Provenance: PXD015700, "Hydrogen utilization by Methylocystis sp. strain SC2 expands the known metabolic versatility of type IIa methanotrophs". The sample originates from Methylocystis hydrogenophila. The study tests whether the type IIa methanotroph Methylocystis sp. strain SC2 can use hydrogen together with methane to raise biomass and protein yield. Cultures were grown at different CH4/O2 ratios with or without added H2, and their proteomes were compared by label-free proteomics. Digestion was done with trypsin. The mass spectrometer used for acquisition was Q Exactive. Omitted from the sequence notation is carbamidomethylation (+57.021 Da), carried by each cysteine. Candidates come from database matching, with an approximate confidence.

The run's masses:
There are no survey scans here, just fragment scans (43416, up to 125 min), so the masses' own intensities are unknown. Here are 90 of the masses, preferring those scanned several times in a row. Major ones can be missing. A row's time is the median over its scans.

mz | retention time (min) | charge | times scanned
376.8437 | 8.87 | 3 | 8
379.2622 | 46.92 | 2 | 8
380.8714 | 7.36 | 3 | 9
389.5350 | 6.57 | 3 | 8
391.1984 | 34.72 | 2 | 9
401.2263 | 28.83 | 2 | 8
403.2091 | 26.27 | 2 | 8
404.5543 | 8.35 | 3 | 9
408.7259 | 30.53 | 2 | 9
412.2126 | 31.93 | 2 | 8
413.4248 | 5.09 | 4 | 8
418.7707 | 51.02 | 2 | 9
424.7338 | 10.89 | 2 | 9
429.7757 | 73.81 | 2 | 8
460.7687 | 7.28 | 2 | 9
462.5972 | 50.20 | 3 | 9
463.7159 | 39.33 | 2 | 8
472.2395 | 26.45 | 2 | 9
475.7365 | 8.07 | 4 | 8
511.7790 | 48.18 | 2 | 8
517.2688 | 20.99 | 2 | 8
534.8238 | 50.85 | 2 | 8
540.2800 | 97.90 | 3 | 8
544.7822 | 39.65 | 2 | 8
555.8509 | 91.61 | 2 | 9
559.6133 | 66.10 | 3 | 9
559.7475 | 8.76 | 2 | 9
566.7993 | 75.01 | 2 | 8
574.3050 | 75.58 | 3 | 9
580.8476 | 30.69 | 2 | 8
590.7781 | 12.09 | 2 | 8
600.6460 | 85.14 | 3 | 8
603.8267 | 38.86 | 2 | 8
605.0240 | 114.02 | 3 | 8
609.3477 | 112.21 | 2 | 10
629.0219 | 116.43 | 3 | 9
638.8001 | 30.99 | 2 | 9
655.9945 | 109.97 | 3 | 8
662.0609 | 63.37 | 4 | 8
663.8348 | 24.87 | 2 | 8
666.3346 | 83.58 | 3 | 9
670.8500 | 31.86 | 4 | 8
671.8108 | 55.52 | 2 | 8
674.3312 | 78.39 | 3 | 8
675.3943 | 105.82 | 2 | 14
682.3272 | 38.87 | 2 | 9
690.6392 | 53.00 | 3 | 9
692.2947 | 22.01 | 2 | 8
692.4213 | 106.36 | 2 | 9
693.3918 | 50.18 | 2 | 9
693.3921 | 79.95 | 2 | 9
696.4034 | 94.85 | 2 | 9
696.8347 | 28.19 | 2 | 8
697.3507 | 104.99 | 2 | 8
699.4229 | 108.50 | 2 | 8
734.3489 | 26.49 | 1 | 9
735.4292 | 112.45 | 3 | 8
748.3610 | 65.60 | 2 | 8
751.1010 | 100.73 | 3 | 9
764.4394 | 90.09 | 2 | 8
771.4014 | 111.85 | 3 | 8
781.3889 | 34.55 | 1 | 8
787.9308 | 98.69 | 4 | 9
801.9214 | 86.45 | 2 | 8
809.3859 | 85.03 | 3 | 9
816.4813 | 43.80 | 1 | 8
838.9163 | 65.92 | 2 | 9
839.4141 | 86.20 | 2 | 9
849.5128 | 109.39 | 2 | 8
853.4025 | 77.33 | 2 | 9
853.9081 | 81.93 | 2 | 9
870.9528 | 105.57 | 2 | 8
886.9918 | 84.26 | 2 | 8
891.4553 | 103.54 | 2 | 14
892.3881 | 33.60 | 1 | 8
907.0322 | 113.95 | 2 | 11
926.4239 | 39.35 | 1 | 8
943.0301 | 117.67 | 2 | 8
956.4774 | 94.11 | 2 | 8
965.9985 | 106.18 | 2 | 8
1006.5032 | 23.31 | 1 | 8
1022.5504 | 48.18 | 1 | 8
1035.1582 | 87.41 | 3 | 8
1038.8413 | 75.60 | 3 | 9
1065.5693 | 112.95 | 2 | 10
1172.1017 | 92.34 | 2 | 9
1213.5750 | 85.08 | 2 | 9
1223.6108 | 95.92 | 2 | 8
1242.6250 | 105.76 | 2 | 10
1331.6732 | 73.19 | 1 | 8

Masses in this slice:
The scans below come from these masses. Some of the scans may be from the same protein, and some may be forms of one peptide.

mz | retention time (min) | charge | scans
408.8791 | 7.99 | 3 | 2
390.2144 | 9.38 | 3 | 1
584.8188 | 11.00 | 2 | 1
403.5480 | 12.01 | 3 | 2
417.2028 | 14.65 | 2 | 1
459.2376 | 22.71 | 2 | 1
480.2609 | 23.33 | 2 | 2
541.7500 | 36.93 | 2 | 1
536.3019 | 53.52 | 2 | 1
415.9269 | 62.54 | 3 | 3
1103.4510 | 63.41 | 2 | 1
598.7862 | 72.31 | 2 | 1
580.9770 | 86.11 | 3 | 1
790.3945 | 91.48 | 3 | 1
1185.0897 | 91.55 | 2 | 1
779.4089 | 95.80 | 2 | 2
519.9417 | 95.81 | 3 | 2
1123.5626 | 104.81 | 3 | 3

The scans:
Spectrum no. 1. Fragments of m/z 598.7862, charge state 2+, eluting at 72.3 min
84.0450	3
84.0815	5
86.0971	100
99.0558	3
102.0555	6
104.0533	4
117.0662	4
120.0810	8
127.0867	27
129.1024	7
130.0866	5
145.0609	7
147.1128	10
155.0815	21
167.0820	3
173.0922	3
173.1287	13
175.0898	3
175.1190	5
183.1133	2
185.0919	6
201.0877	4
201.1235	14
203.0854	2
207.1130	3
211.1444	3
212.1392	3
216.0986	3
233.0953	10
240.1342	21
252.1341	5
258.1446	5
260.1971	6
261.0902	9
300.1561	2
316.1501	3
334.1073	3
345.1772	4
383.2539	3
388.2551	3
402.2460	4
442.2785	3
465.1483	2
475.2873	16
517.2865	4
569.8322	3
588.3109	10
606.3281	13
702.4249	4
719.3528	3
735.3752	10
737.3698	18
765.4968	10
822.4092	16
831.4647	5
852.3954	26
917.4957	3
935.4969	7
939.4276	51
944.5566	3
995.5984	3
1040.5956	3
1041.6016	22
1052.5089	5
Ions assigned:
- 147.1128: y1
- 260.1971: y2
- 388.2551: y3
- 475.2873: y4
- 606.3281: y5
- 737.3698: y6
- 852.3954: y7
- 939.4276: y8
- 1052.5089: y9
- 145.0609: b2
- 258.1446: b3
- 345.1772: b4
- 129.1024: y1-H2O
- 130.0866: y1-NH3
- 719.3528: y6-H2O
- 240.1342: b3-H2O
- 117.0662: a2
- 173.1287: int SL-CO
- 183.1133: int SL-H2O
- 201.1235: int SL
- 216.0986: int SQ
- 316.1501: int LSD
- 334.1073: int SDM
- 465.1483: int SDMM
- 84.0450: imm Q-NH3
- 84.0815: imm K-NH3
- 86.0971: imm L/I
- 104.0533: imm M
Interpretation: GSLSDMMSQLK, high, 99%
Probable co-eluting peptide: EMLSFADNLR, 2+, precursor 598.29. Ions: y1 175.1190, b2 261.0902, y3 402.2460, y5 588.3109, y6 735.3752, y7 822.4092, y8 935.4969

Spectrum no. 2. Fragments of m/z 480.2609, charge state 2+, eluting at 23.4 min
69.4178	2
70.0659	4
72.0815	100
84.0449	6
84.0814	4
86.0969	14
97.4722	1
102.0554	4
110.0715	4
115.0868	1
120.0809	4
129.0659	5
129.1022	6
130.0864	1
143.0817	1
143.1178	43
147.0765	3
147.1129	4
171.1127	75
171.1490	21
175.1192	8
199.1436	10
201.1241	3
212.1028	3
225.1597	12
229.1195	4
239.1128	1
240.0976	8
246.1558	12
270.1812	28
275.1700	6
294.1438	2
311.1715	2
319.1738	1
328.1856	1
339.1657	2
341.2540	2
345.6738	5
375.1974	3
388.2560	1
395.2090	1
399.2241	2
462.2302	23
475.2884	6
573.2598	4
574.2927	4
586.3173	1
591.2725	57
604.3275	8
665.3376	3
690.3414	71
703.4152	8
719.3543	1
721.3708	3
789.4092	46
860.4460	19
Ions assigned:
- 175.1192: y1
- 246.1558: y2
- 375.1974: y3
- 462.2302: y4
- 591.2725: y5
- 690.3414: y6
- 345.6738: y6^2
- 789.4092: y7
- 395.2090: y7^2
- 860.4460: y8
- 171.1127: b2
- 270.1812: b3
- 573.2598: y5-H2O
- 143.1178: a2
- 171.1490: int VV-CO
- 199.1436: int VV
- 201.1241: int VE-CO
- 229.1195: int VE
- 328.1856: int VVE
- 399.2241: int AVVE
- 72.0815: imm V
- 84.0449: imm E-H2O
- 102.0554: imm E
Interpretation: VAVVESEAR, high, 99%
Probable co-eluting peptide: EQVESLGAK, 2+, precursor 480.75. Ions: y1 147.1129, y3 275.1700, y4 388.2560, y5 475.2884, y6 604.3275

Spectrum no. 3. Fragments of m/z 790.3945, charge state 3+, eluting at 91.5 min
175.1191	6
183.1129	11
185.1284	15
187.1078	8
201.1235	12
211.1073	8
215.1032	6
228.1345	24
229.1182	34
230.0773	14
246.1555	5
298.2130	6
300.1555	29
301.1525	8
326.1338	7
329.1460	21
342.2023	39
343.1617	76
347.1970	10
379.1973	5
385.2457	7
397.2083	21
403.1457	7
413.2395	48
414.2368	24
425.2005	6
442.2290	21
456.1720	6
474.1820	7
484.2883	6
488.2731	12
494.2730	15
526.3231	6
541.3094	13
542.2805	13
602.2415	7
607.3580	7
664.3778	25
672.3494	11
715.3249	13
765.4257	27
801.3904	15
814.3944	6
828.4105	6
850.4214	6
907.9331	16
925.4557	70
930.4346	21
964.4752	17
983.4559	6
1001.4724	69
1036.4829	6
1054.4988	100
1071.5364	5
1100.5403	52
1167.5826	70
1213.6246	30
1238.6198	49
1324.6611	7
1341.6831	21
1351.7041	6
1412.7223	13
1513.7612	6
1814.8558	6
Ions assigned: nothing assigned
Interpretation: no reliable match

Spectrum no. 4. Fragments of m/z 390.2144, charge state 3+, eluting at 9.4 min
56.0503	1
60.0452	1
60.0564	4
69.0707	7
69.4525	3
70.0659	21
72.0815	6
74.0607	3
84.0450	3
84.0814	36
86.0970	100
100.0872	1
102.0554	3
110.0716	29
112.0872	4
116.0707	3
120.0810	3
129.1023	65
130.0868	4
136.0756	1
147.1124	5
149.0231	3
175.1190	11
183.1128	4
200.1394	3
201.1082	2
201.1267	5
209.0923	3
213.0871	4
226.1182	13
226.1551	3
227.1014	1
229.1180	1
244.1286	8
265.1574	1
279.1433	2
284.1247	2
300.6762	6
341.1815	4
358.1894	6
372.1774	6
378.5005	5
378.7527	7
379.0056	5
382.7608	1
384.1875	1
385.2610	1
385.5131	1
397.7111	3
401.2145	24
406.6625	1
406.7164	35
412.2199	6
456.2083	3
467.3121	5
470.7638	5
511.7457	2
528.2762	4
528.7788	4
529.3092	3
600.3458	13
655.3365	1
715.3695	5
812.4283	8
Ions assigned:
- 175.1190: y1
- 401.2145: y3
- 201.1082: y3^2
- 529.3092: y4
- 265.1574: y4^2
- 600.3458: y5
- 300.6762: y5^2
- 715.3695: y6
- 358.1894: y6^2
- 812.4283: y7
- 406.7164: y7^2
- 470.7638: y8^2
- 528.2762: y9^2
- 229.1180: b2
- 384.1875: y3-NH3
- 397.7111: y7-H2O^2
- 200.1394: int AK
- 209.0923: int PE-H2O
- 213.0871: int PD
- 226.1551: int KP
- 227.1014: int PE
- 244.1286: int DK
- 284.1247: int PDA
- 341.1815: int DKP
- 412.2199: int KPDA
- 456.2083: int DKPD
- 70.0659: imm P
- 84.0450: imm E-H2O
- 84.0814: imm K-NH3
- 86.0970: imm L/I
- 102.0554: imm E
- 112.0872: imm R-NH3
- 528.7788: y9^2 iso1
Interpretation: IDKPDAKPER, high, 99%

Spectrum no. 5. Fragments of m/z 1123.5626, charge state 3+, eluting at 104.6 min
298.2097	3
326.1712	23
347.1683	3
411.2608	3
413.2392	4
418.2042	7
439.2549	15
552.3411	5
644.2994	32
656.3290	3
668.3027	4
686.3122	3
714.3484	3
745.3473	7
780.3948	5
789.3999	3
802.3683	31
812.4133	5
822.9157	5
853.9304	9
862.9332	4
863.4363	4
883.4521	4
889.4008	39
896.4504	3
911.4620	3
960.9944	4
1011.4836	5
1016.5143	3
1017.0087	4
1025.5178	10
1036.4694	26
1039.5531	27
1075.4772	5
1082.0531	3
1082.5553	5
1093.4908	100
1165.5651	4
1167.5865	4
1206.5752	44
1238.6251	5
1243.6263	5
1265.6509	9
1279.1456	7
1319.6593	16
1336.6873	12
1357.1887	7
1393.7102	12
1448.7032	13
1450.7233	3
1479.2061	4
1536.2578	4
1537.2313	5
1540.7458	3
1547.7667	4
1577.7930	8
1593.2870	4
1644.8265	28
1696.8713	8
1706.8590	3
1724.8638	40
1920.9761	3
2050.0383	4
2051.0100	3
Ions assigned:
- 347.1683: y3
- 418.2042: y4
- 644.2994: y6
- 745.3473: y7
- 802.3683: y8
- 889.4008: y9
- 1036.4694: y10
- 1093.4908: y11
- 1206.5752: y12
- 1319.6593: y13
- 1448.7032: y14
- 1547.7667: y15
- 1644.8265: y16
- 822.9157: y16^2
- 896.4504: y17^2
- 1017.0087: y20^2
- 1165.5651: y23^2
- 1243.6263: y24^2
- 1279.1456: y25^2
- 298.2097: b3
- 413.2392: b4
- 812.4133: b8
- 883.4521: b9
- 1039.5531: b10
- 1265.6509: b12
- 1336.6873: b13
- 1393.7102: b14
- 1577.7930: b16
- 789.3999: b16^2
- 1724.8638: b17
- 862.9332: b17^2
- 911.4620: b18^2
- 1920.9761: b19
- 960.9944: b19^2
- 2050.0383: b20
- 1025.5178: b20^2
- 1082.0531: b21^2
- 1075.4772: y11-H2O
- 780.3948: b16-H2O^2
- 1706.8590: b17-H2O
- 853.9304: b17-H2O^2
- 1016.5143: b20-H2O^2
- 1696.8713: a17
- 326.1712: int PVE
- 439.2549: int PVEI
- 552.3411: int PVEIL
- 863.4363: b17^2 iso1
- 1082.5553: b21^2 iso1
Interpretation: ALLDDK[+27.9949]GAARPEAGPSFPVEILGFSGTPEAGDR, fairly high, 90%

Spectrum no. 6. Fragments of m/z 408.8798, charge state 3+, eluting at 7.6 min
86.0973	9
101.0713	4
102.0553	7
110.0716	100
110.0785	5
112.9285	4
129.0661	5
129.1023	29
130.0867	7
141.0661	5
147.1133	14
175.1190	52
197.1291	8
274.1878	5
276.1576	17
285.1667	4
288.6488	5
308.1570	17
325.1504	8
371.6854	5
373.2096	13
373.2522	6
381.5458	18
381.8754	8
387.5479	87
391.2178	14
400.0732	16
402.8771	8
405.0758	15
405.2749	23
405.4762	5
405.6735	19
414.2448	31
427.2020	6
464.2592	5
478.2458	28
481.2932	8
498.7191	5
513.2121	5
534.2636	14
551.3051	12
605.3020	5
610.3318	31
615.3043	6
Ions assigned:
- 175.1190: y1
- 274.1878: y2
- 478.2458: y4
- 615.3043: y5
- 308.1570: y5^2
- 285.1667: b2
- 481.2932: b4
- 610.3318: b5
- 414.2448: y4-CH4SO
- 551.3051: y5-CH4SO
- 276.1576: y5-CH4SO^2
- 464.2592: b4-NH3
- 101.0713: a1
- 387.5479: p-CH4SO^3
- 402.8771: p-H2O^3
- 102.0553: imm E
- 110.0716: imm H
Interpretation: QRPVEHGM[+15.9949]VR, high, 99%

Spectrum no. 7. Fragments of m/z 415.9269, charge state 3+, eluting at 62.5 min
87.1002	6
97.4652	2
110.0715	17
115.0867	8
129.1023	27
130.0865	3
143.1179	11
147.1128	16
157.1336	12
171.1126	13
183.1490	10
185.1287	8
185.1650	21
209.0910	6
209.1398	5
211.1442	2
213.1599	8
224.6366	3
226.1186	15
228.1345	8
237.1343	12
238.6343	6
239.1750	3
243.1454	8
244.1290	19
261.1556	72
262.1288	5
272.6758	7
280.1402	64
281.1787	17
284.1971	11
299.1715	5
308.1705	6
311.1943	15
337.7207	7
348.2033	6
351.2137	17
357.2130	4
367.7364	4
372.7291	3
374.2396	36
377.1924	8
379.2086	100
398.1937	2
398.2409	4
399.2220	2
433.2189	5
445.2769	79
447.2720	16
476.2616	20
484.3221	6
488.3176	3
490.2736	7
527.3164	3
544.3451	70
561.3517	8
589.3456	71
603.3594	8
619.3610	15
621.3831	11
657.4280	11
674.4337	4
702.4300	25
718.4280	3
Ions assigned:
- 147.1128: y1
- 261.1556: y2
- 374.2396: y3
- 445.2769: y4
- 544.3451: y5
- 272.6758: y5^2
- 657.4280: y6
- 280.1402: b3
- 379.2086: b4
- 476.2616: b5
- 238.6343: b5^2
- 589.3456: b6
- 702.4300: b7
- 129.1023: y1-H2O
- 130.0865: y1-NH3
- 243.1454: y2-H2O
- 244.1290: y2-NH3
- 357.2130: y3-NH3
- 527.3164: y5-NH3
- 262.1288: b3-H2O
- 115.0867: a2
- 351.2137: a4
- 561.3517: a6
- 674.4337: a7
- 143.1179: int VA-CO
- 157.1336: int AI-CO
- 171.1126: int VA
- 183.1490: int PL-CO
- 185.1287: int AI
- 185.1650: int IV-CO
- 209.1398: int HV-CO
- 211.1442: int PL
- 213.1599: int IV
- 228.1345: int IN
- 237.1343: int HV
- 284.1971: int IVA
- 299.1715: int AIN
- 308.1705: int AHV
- 398.2409: int VAIN
- 447.2720: int HVPL
- 110.0715: imm H
Interpretation: AAHVPLIVAINK, high, 99%

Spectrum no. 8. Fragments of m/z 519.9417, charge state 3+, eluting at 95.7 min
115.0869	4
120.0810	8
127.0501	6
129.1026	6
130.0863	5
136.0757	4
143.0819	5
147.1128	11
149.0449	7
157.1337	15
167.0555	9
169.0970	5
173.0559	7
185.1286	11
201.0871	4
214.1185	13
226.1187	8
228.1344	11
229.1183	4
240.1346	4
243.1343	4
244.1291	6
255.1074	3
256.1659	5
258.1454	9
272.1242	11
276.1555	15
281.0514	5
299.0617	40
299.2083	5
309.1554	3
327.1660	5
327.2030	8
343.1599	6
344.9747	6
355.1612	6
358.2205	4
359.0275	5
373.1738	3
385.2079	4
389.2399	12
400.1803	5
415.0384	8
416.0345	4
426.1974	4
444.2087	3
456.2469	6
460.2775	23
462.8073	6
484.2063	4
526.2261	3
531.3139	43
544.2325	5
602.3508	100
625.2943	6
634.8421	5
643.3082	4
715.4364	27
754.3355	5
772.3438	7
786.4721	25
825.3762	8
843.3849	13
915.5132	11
Ions assigned:
- 147.1128: y1
- 276.1555: y2
- 389.2399: y3
- 460.2775: y4
- 531.3139: y5
- 602.3508: y6
- 715.4364: y7
- 358.2205: y7^2
- 786.4721: y8
- 915.5132: y9
- 173.0559: b2
- 272.1242: b3
- 400.1803: b4
- 544.2325: b6
- 643.3082: b7
- 772.3438: b8
- 843.3849: b9
- 129.1026: y1-H2O
- 130.0863: y1-NH3
- 258.1454: y2-H2O
- 634.8421: y13-H2O^2
- 526.2261: b6-H2O
- 625.2943: b7-H2O
- 754.3355: b8-H2O
- 825.3762: b9-H2O
- 244.1291: a3
- 115.0869: int AA-CO
- 143.0819: int AA
- 157.1337: int AI-CO
- 185.1286: int AI
- 201.0871: int EA
- 214.1185: int AAA
- 228.1344: int VQ
- 229.1183: int VE
- 243.1343: int LE
- 256.1659: int AIA
- 327.2030: int AIAA
- 343.1599: int DVQ
- 373.1738: int GSVE
- 385.2079: int EAIA
Interpretation: GDVQGSVEAIAAALEK, high, 99%

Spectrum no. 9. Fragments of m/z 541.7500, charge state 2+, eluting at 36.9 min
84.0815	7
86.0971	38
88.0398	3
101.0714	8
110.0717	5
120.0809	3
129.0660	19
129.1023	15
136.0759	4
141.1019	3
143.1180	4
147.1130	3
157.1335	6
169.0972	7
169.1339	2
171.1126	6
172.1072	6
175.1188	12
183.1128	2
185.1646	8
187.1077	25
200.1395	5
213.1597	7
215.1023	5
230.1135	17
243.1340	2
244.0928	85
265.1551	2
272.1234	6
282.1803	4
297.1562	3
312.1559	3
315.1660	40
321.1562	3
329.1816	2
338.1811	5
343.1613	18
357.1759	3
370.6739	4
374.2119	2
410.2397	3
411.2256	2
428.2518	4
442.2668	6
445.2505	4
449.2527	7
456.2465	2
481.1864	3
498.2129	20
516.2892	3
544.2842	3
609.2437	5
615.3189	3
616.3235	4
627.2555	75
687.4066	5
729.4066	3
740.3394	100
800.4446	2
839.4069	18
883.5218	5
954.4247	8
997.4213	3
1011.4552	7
Ions assigned:
- 175.1188: y1
- 338.1811: y2
- 498.2129: y3
- 627.2555: y4
- 740.3394: y5
- 370.6739: y5^2
- 839.4069: y6
- 1011.4552: y8
- 129.0660: b2
- 244.0928: b3
- 343.1613: b4
- 456.2465: b5
- 321.1562: y2-NH3
- 481.1864: y3-NH3
- 609.2437: y4-H2O
- 101.0714: a2
- 315.1660: a4
- 428.2518: a5
- 185.1646: int VI-CO
- 187.1077: int DV-CO
- 213.1597: int VI
- 215.1023: int DV
- 243.1340: int IE
- 272.1234: int GDV
- 86.0971: imm L/I
- 88.0398: imm D
- 136.0759: imm Y
Interpretation: AGDVIECYR, high, 99%
Probable co-eluting peptide: VAADHEATSDLAAAAGR, 3+, precursor 542.60. Ions: b2 171.1126, b4 357.1759, y4 374.2119, y5 445.2505, y6 516.2892, b10 997.4213

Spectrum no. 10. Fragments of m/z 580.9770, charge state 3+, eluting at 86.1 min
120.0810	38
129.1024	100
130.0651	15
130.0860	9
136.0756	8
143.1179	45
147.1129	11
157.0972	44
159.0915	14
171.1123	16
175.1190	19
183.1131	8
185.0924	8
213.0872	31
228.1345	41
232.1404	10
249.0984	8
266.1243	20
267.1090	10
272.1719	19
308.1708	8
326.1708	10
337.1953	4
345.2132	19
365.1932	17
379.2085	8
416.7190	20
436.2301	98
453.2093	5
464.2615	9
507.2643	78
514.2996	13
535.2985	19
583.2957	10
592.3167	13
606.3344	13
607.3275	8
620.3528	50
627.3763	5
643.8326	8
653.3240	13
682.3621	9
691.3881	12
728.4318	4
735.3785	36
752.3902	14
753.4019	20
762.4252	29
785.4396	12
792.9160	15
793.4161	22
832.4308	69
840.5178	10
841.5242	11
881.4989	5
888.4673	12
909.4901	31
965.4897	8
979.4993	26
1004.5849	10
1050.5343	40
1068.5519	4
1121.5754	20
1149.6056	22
Ions assigned:
- 175.1190: y1
- 232.1404: y2
- 379.2085: y3
- 436.2301: y4
- 507.2643: y5
- 620.3528: y6
- 735.3785: y7
- 832.4308: y8
- 416.7190: y8^2
- 979.4993: y9
- 1050.5343: y10
- 1149.6056: y11
- 643.8326: y12^2
- 792.9160: y16^2
- 157.0972: b2
- 228.1345: b3
- 592.3167: b7
- 691.3881: b8
- 762.4252: b9
- 909.4901: b10
- 1121.5754: b12
- 337.1953: b8-H2O^2
- 129.1024: a2
- 881.4989: a10
- 143.1179: int VA-CO
- 171.1123: int VA
- 185.0924: int PD-CO
- 213.0872: int PD
- 266.1243: int GAH
- 308.1708: int AHV
- 326.1708: int PDL
- 365.1932: int VGAH
- 120.0810: imm F
- 793.4161: y16^2 iso1
Interpretation: GVAVGAHVAFPDLAGFGR, high, 99%

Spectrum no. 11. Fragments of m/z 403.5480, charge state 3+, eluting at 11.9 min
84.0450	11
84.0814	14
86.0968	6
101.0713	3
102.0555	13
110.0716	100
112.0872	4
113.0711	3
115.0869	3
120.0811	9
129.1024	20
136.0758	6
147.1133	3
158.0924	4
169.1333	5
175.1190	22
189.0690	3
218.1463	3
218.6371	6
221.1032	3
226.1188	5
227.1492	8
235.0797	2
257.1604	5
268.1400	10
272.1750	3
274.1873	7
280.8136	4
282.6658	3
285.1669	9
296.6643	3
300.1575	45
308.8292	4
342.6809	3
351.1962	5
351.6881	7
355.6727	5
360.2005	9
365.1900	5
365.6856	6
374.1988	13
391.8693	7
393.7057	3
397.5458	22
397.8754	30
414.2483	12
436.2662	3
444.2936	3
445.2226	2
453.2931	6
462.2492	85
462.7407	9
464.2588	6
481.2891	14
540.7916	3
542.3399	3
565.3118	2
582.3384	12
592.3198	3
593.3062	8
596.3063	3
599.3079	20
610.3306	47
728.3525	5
Compared with scan 6, this peptide measures about 16.00 Da lighter. Shared peaks include scan 6's b2, b4, b5, y1 and y2. Moved by the same mass, divided by the ion's charge: scan 6's y4 to 462.2492, y5 to 599.3079, y5^2 to 300.1575.
Ions assigned:
- 175.1190: y1
- 274.1873: y2
- 462.2492: y4
- 599.3079: y5
- 300.1575: y5^2
- 728.3525: y6
- 462.7407: y8^2
- 308.8292: y8^3
- 540.7916: y9^2
- 285.1669: b2
- 481.2891: b4
- 610.3306: b5
- 374.1988: b6^2
- 158.0924: y1-NH3
- 257.1604: y2-NH3
- 445.2226: y4-NH3
- 355.6727: y6-H2O^2
- 268.1400: b2-NH3
- 365.1900: b3-NH3
- 464.2588: b4-NH3
- 592.3198: b5-H2O
- 593.3062: b5-NH3
- 296.6643: b5-H2O^2
- 365.6856: b6-NH3^2
- 393.7057: b7-H2O^2
- 101.0713: a1
- 453.2931: a4
- 582.3384: a5
- 397.5458: p-H2O^3
- 397.8754: p-NH3^3
- 189.0690: int GM
- 84.0450: imm E-H2O
- 102.0555: imm E
- 110.0716: imm H
- 112.0872: imm R-NH3
Interpretation: QRPVEHGMVR, high, 99%

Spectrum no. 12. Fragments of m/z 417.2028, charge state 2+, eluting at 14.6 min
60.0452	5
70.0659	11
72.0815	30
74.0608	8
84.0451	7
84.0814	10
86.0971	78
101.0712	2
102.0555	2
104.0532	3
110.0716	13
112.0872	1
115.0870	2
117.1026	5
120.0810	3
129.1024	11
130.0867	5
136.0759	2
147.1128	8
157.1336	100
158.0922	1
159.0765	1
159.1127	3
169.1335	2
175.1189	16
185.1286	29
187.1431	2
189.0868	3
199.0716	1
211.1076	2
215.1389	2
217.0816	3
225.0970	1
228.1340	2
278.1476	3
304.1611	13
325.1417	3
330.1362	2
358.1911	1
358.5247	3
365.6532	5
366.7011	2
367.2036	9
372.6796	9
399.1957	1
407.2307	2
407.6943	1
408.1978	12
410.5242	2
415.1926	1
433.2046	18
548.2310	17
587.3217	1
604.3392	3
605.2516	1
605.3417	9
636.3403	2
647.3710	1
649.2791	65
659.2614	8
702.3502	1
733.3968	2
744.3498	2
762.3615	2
Ions assigned:
- 175.1189: y1
- 304.1611: y2
- 433.2046: y3
- 548.2310: y4
- 649.2791: y5
- 325.1417: y5^2
- 762.3615: y6
- 185.1286: b2
- 158.0922: y1-NH3
- 415.1926: y3-H2O
- 744.3498: y6-H2O
- 372.6796: y6-H2O^2
- 157.1336: a2
- 408.1978: p-H2O^2
- 187.1431: int LT-CO
- 189.0868: int TD-CO
- 199.0716: int TD-H2O
- 215.1389: int LT
- 217.0816: int TD
- 74.0608: imm T
- 84.0451: imm E-H2O
- 86.0971: imm L/I
- 102.0555: imm E
- 112.0872: imm R-NH3
Interpretation: ALTDEER, high, 99%

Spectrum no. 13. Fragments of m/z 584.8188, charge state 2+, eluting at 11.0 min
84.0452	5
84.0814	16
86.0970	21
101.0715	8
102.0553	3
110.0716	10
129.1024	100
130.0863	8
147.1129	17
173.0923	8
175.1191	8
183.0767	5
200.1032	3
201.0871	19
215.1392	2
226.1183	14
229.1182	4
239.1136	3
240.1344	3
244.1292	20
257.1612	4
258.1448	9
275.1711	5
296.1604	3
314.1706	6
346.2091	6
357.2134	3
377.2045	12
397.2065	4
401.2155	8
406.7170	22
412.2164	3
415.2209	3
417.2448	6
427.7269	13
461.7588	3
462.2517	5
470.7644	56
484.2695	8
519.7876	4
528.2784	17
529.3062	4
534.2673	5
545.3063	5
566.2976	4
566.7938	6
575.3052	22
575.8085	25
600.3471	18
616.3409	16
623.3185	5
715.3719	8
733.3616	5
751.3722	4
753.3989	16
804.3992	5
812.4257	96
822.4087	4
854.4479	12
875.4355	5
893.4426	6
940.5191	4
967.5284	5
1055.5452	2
The same neutral mass as scan 4, at another charge, but 2 min later. Shared peaks include scan 4's y3, y4, y5, y6, y7, y7^2, y8^2 and y9^2.
Ions assigned:
- 175.1191: y1
- 401.2155: y3
- 529.3062: y4
- 600.3471: y5
- 715.3719: y6
- 812.4257: y7
- 406.7170: y7^2
- 940.5191: y8
- 470.7644: y8^2
- 1055.5452: y9
- 528.2784: y9^2
- 229.1182: b2
- 357.2134: b3
- 461.7588: y8-H2O^2
- 462.2517: y8-NH3^2
- 244.1292: int DK
- 412.2164: int KPDA
- 84.0452: imm E-H2O
- 84.0814: imm K-NH3
- 86.0970: imm L/I
- 102.0553: imm E
Interpretation: IDKPDAKPER, high, 99%

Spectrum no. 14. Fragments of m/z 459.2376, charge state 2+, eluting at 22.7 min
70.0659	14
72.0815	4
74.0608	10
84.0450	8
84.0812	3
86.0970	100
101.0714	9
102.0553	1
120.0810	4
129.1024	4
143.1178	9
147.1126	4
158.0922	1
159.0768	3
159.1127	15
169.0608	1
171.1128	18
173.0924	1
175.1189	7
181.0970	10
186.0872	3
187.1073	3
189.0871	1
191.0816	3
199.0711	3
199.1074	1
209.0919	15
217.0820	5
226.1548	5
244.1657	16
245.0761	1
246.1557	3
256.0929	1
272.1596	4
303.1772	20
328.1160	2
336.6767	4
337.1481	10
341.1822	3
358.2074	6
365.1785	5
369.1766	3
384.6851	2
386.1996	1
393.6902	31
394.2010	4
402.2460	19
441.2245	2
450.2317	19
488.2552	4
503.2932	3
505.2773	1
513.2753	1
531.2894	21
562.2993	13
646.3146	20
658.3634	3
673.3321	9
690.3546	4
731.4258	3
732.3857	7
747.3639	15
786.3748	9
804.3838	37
Ions assigned:
- 175.1189: y1
- 246.1557: y2
- 303.1772: y3
- 402.2460: y4
- 531.2894: y5
- 646.3146: y6
- 747.3639: y7
- 804.3838: y8
- 171.1128: b2
- 272.1596: b3
- 158.0922: y1-NH3
- 513.2753: y5-H2O
- 365.1785: y7-H2O^2
- 786.3748: y8-H2O
- 393.6902: y8-H2O^2
- 369.1766: b4-H2O
- 143.1178: a2
- 244.1657: a3
- 450.2317: p-H2O^2
- 159.0768: int GT
- 189.0871: int TD-CO
- 199.0711: int TD-H2O
- 217.0820: int TD
- 245.0761: int DE
- 72.0815: imm V
- 74.0608: imm T
- 84.0450: imm E-H2O
- 86.0970: imm L/I
- 102.0553: imm E
Interpretation: LGTDEVGAR, high, 99%

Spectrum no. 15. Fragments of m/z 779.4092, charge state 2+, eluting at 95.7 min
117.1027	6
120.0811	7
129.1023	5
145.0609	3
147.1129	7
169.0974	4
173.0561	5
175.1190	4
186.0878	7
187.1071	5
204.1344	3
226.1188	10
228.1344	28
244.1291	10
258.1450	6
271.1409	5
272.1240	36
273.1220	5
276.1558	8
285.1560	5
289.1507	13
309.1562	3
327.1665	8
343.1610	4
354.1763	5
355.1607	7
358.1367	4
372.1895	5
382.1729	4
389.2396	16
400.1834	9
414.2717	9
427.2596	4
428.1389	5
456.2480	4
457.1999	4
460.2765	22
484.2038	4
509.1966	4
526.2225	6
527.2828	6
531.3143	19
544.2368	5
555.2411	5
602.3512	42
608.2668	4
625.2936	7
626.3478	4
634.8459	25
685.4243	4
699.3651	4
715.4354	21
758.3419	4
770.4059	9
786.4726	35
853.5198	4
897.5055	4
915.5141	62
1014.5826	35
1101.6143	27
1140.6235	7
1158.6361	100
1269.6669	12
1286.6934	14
The same neutral mass as scan 8, at another charge and at about the same time. The peaks in common include scan 8's y2, y3, y4, y5, y6, y7, y8 and y9.
Ions assigned:
- 147.1129: y1
- 276.1558: y2
- 389.2396: y3
- 460.2765: y4
- 531.3143: y5
- 602.3512: y6
- 715.4354: y7
- 786.4726: y8
- 915.5141: y9
- 1014.5826: y10
- 1101.6143: y11
- 1158.6361: y12
- 1286.6934: y13
- 173.0561: b2
- 272.1240: b3
- 400.1834: b4
- 457.1999: b5
- 544.2368: b6
- 129.1023: y1-H2O
- 258.1450: y2-H2O
- 897.5055: y9-H2O
- 1140.6235: y12-H2O
- 1269.6669: y13-NH3
- 634.8459: y13-H2O^2
- 382.1729: b4-H2O
- 526.2225: b6-H2O
- 625.2936: b7-H2O
- 145.0609: a2
- 244.1291: a3
- 372.1895: a4
- 770.4059: p-H2O^2
- 169.0974: int SV-H2O
- 186.0878: int QG
- 187.1071: int SV
- 228.1344: int VQ
- 273.1220: int QGS
- 285.1560: int VQG
- 343.1610: int DVQ
Interpretation: GDVQGSVEAIAAALEK, high, 99%

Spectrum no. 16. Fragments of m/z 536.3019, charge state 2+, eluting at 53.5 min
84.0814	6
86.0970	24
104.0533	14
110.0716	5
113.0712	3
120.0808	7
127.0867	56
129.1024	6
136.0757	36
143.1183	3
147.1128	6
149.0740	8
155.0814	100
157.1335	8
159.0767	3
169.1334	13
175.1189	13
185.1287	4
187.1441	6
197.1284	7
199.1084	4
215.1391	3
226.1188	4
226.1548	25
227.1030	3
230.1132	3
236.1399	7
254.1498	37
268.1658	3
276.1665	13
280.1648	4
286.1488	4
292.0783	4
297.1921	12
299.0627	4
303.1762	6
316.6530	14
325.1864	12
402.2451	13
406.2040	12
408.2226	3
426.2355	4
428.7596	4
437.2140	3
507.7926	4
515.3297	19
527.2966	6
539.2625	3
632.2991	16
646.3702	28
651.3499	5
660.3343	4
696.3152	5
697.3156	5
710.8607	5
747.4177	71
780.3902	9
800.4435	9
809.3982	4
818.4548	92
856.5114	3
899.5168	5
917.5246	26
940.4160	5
Ions assigned:
- 175.1189: y1
- 303.1762: y2
- 402.2451: y3
- 515.3297: y4
- 646.3702: y5
- 747.4177: y6
- 818.4548: y7
- 917.5246: y8
- 507.7926: y9^2
- 155.0814: b2
- 254.1498: b3
- 325.1864: b4
- 426.2355: b5
- 286.1488: y2-NH3
- 800.4435: y7-H2O
- 899.5168: y8-H2O
- 236.1399: b3-H2O
- 408.2226: b5-H2O
- 539.2625: b6-H2O
- 127.0867: a2
- 226.1548: a3
- 297.1921: a4
- 527.2966: p-H2O^2
- 169.1334: int PV-CO
- 197.1284: int PV
- 268.1658: int PVA
- 86.0970: imm L/I
- 104.0533: imm M
Interpretation: GPVATMLVQR, high, 99%

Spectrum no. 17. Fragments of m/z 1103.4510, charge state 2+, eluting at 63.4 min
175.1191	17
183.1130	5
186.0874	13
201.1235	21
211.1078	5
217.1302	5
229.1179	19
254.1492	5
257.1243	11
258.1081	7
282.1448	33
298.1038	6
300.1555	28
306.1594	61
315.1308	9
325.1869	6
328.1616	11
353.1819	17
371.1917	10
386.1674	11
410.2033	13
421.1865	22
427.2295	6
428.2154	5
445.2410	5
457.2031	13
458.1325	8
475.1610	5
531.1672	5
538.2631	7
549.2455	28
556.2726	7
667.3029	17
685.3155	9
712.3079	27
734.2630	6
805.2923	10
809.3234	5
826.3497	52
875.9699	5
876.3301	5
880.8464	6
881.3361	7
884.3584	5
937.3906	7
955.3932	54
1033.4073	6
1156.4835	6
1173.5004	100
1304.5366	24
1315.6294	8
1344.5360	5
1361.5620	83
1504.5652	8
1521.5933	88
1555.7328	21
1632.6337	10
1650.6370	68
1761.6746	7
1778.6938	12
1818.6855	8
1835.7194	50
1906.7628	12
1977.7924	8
Ions assigned:
- 175.1191: y1
- 306.1594: y2
- 421.1865: y3
- 549.2455: y4
- 712.3079: y5
- 826.3497: y6
- 955.3932: y7
- 1173.5004: y9
- 1304.5366: y10
- 1361.5620: y11
- 1521.5933: y12
- 1650.6370: y13
- 1778.6938: y14
- 1835.7194: y15
- 1906.7628: y16
- 1977.7924: y17
- 229.1179: b2
- 300.1555: b3
- 371.1917: b4
- 428.2154: b5
- 556.2726: b6
- 685.3155: b7
- 1033.4073: b10
- 809.3234: y6-NH3
- 937.3906: y7-H2O
- 1156.4835: y9-NH3
- 1344.5360: y11-NH3
- 1504.5652: y12-NH3
- 1632.6337: y13-H2O
- 1761.6746: y14-NH3
- 880.8464: y14-H2O^2
- 881.3361: y14-NH3^2
- 1818.6855: y15-NH3
- 211.1078: b2-H2O
- 282.1448: b3-H2O
- 353.1819: b4-H2O
- 410.2033: b5-H2O
- 538.2631: b6-H2O
- 667.3029: b7-H2O
- 884.3584: b9-H2O
- 201.1235: a2
- 186.0874: int GQ
- 257.1243: int AGQ
- 258.1081: int QE
- 315.1308: int GQE
- 328.1616: int AAGQ
- 386.1674: int AGQE
- 475.1610: int GQEC
Interpretation: EVAAGQECGMAFENYQDMR, high, 99%

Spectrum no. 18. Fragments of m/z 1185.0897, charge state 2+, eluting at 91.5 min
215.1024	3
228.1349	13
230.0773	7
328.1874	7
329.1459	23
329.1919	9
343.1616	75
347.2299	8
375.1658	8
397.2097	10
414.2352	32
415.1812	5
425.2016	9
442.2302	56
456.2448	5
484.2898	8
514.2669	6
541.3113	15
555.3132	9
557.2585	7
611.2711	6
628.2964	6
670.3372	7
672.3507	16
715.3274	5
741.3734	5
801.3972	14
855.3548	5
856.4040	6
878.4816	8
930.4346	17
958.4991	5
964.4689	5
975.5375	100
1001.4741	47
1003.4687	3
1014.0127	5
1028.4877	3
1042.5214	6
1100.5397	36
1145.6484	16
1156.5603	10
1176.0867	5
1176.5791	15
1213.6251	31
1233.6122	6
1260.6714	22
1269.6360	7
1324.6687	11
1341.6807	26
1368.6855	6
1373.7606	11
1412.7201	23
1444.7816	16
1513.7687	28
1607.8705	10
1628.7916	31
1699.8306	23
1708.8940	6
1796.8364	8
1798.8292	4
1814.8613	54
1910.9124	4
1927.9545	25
Ions assigned: nothing assigned
Interpretation: no peptide assigned

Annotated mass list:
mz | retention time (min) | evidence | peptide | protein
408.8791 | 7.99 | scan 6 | QRPVEHGM[+15.9949]VR | infB
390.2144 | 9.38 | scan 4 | IDKPDAKPER | infB
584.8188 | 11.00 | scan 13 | IDKPDAKPER | infB
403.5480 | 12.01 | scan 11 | QRPVEHGMVR | infB
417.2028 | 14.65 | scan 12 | ALTDEER | infB
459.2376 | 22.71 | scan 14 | LGTDEVGAR | a variant or close relative of infB
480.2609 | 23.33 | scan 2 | VAVVESEAR | infB
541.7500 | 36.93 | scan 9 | AGDVIECYR | infB
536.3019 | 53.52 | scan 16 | GPVATMLVQR | infB
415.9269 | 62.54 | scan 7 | AAHVPLIVAINK | infB
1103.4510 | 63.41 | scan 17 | EVAAGQECGMAFENYQDMR | infB
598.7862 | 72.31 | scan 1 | GSLSDMMSQLK | infB
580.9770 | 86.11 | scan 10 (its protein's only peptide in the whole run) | GVAVGAHVAFPDLAGFGR | pxpA (rests on one peptide)
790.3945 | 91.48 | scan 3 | not assigned | -
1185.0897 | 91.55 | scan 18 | not assigned | -
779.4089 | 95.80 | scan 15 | GDVQGSVEAIAAALEK | infB
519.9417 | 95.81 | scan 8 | GDVQGSVEAIAAALEK | infB
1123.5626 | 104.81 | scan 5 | ALLDDK[+27.9949]GAARPEAGPSFPVEILGFSGTPEAGDR | infB

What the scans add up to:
- Scans 1, 2, 4, 5, 6, 7, 8, 9, 11, 12, 13, 14, 15, 16 and 17: 12 peptides of Translation initiation factor IF-2 (infB, A0ABX6EI45, Methylocystis rosea) or of its close relatives.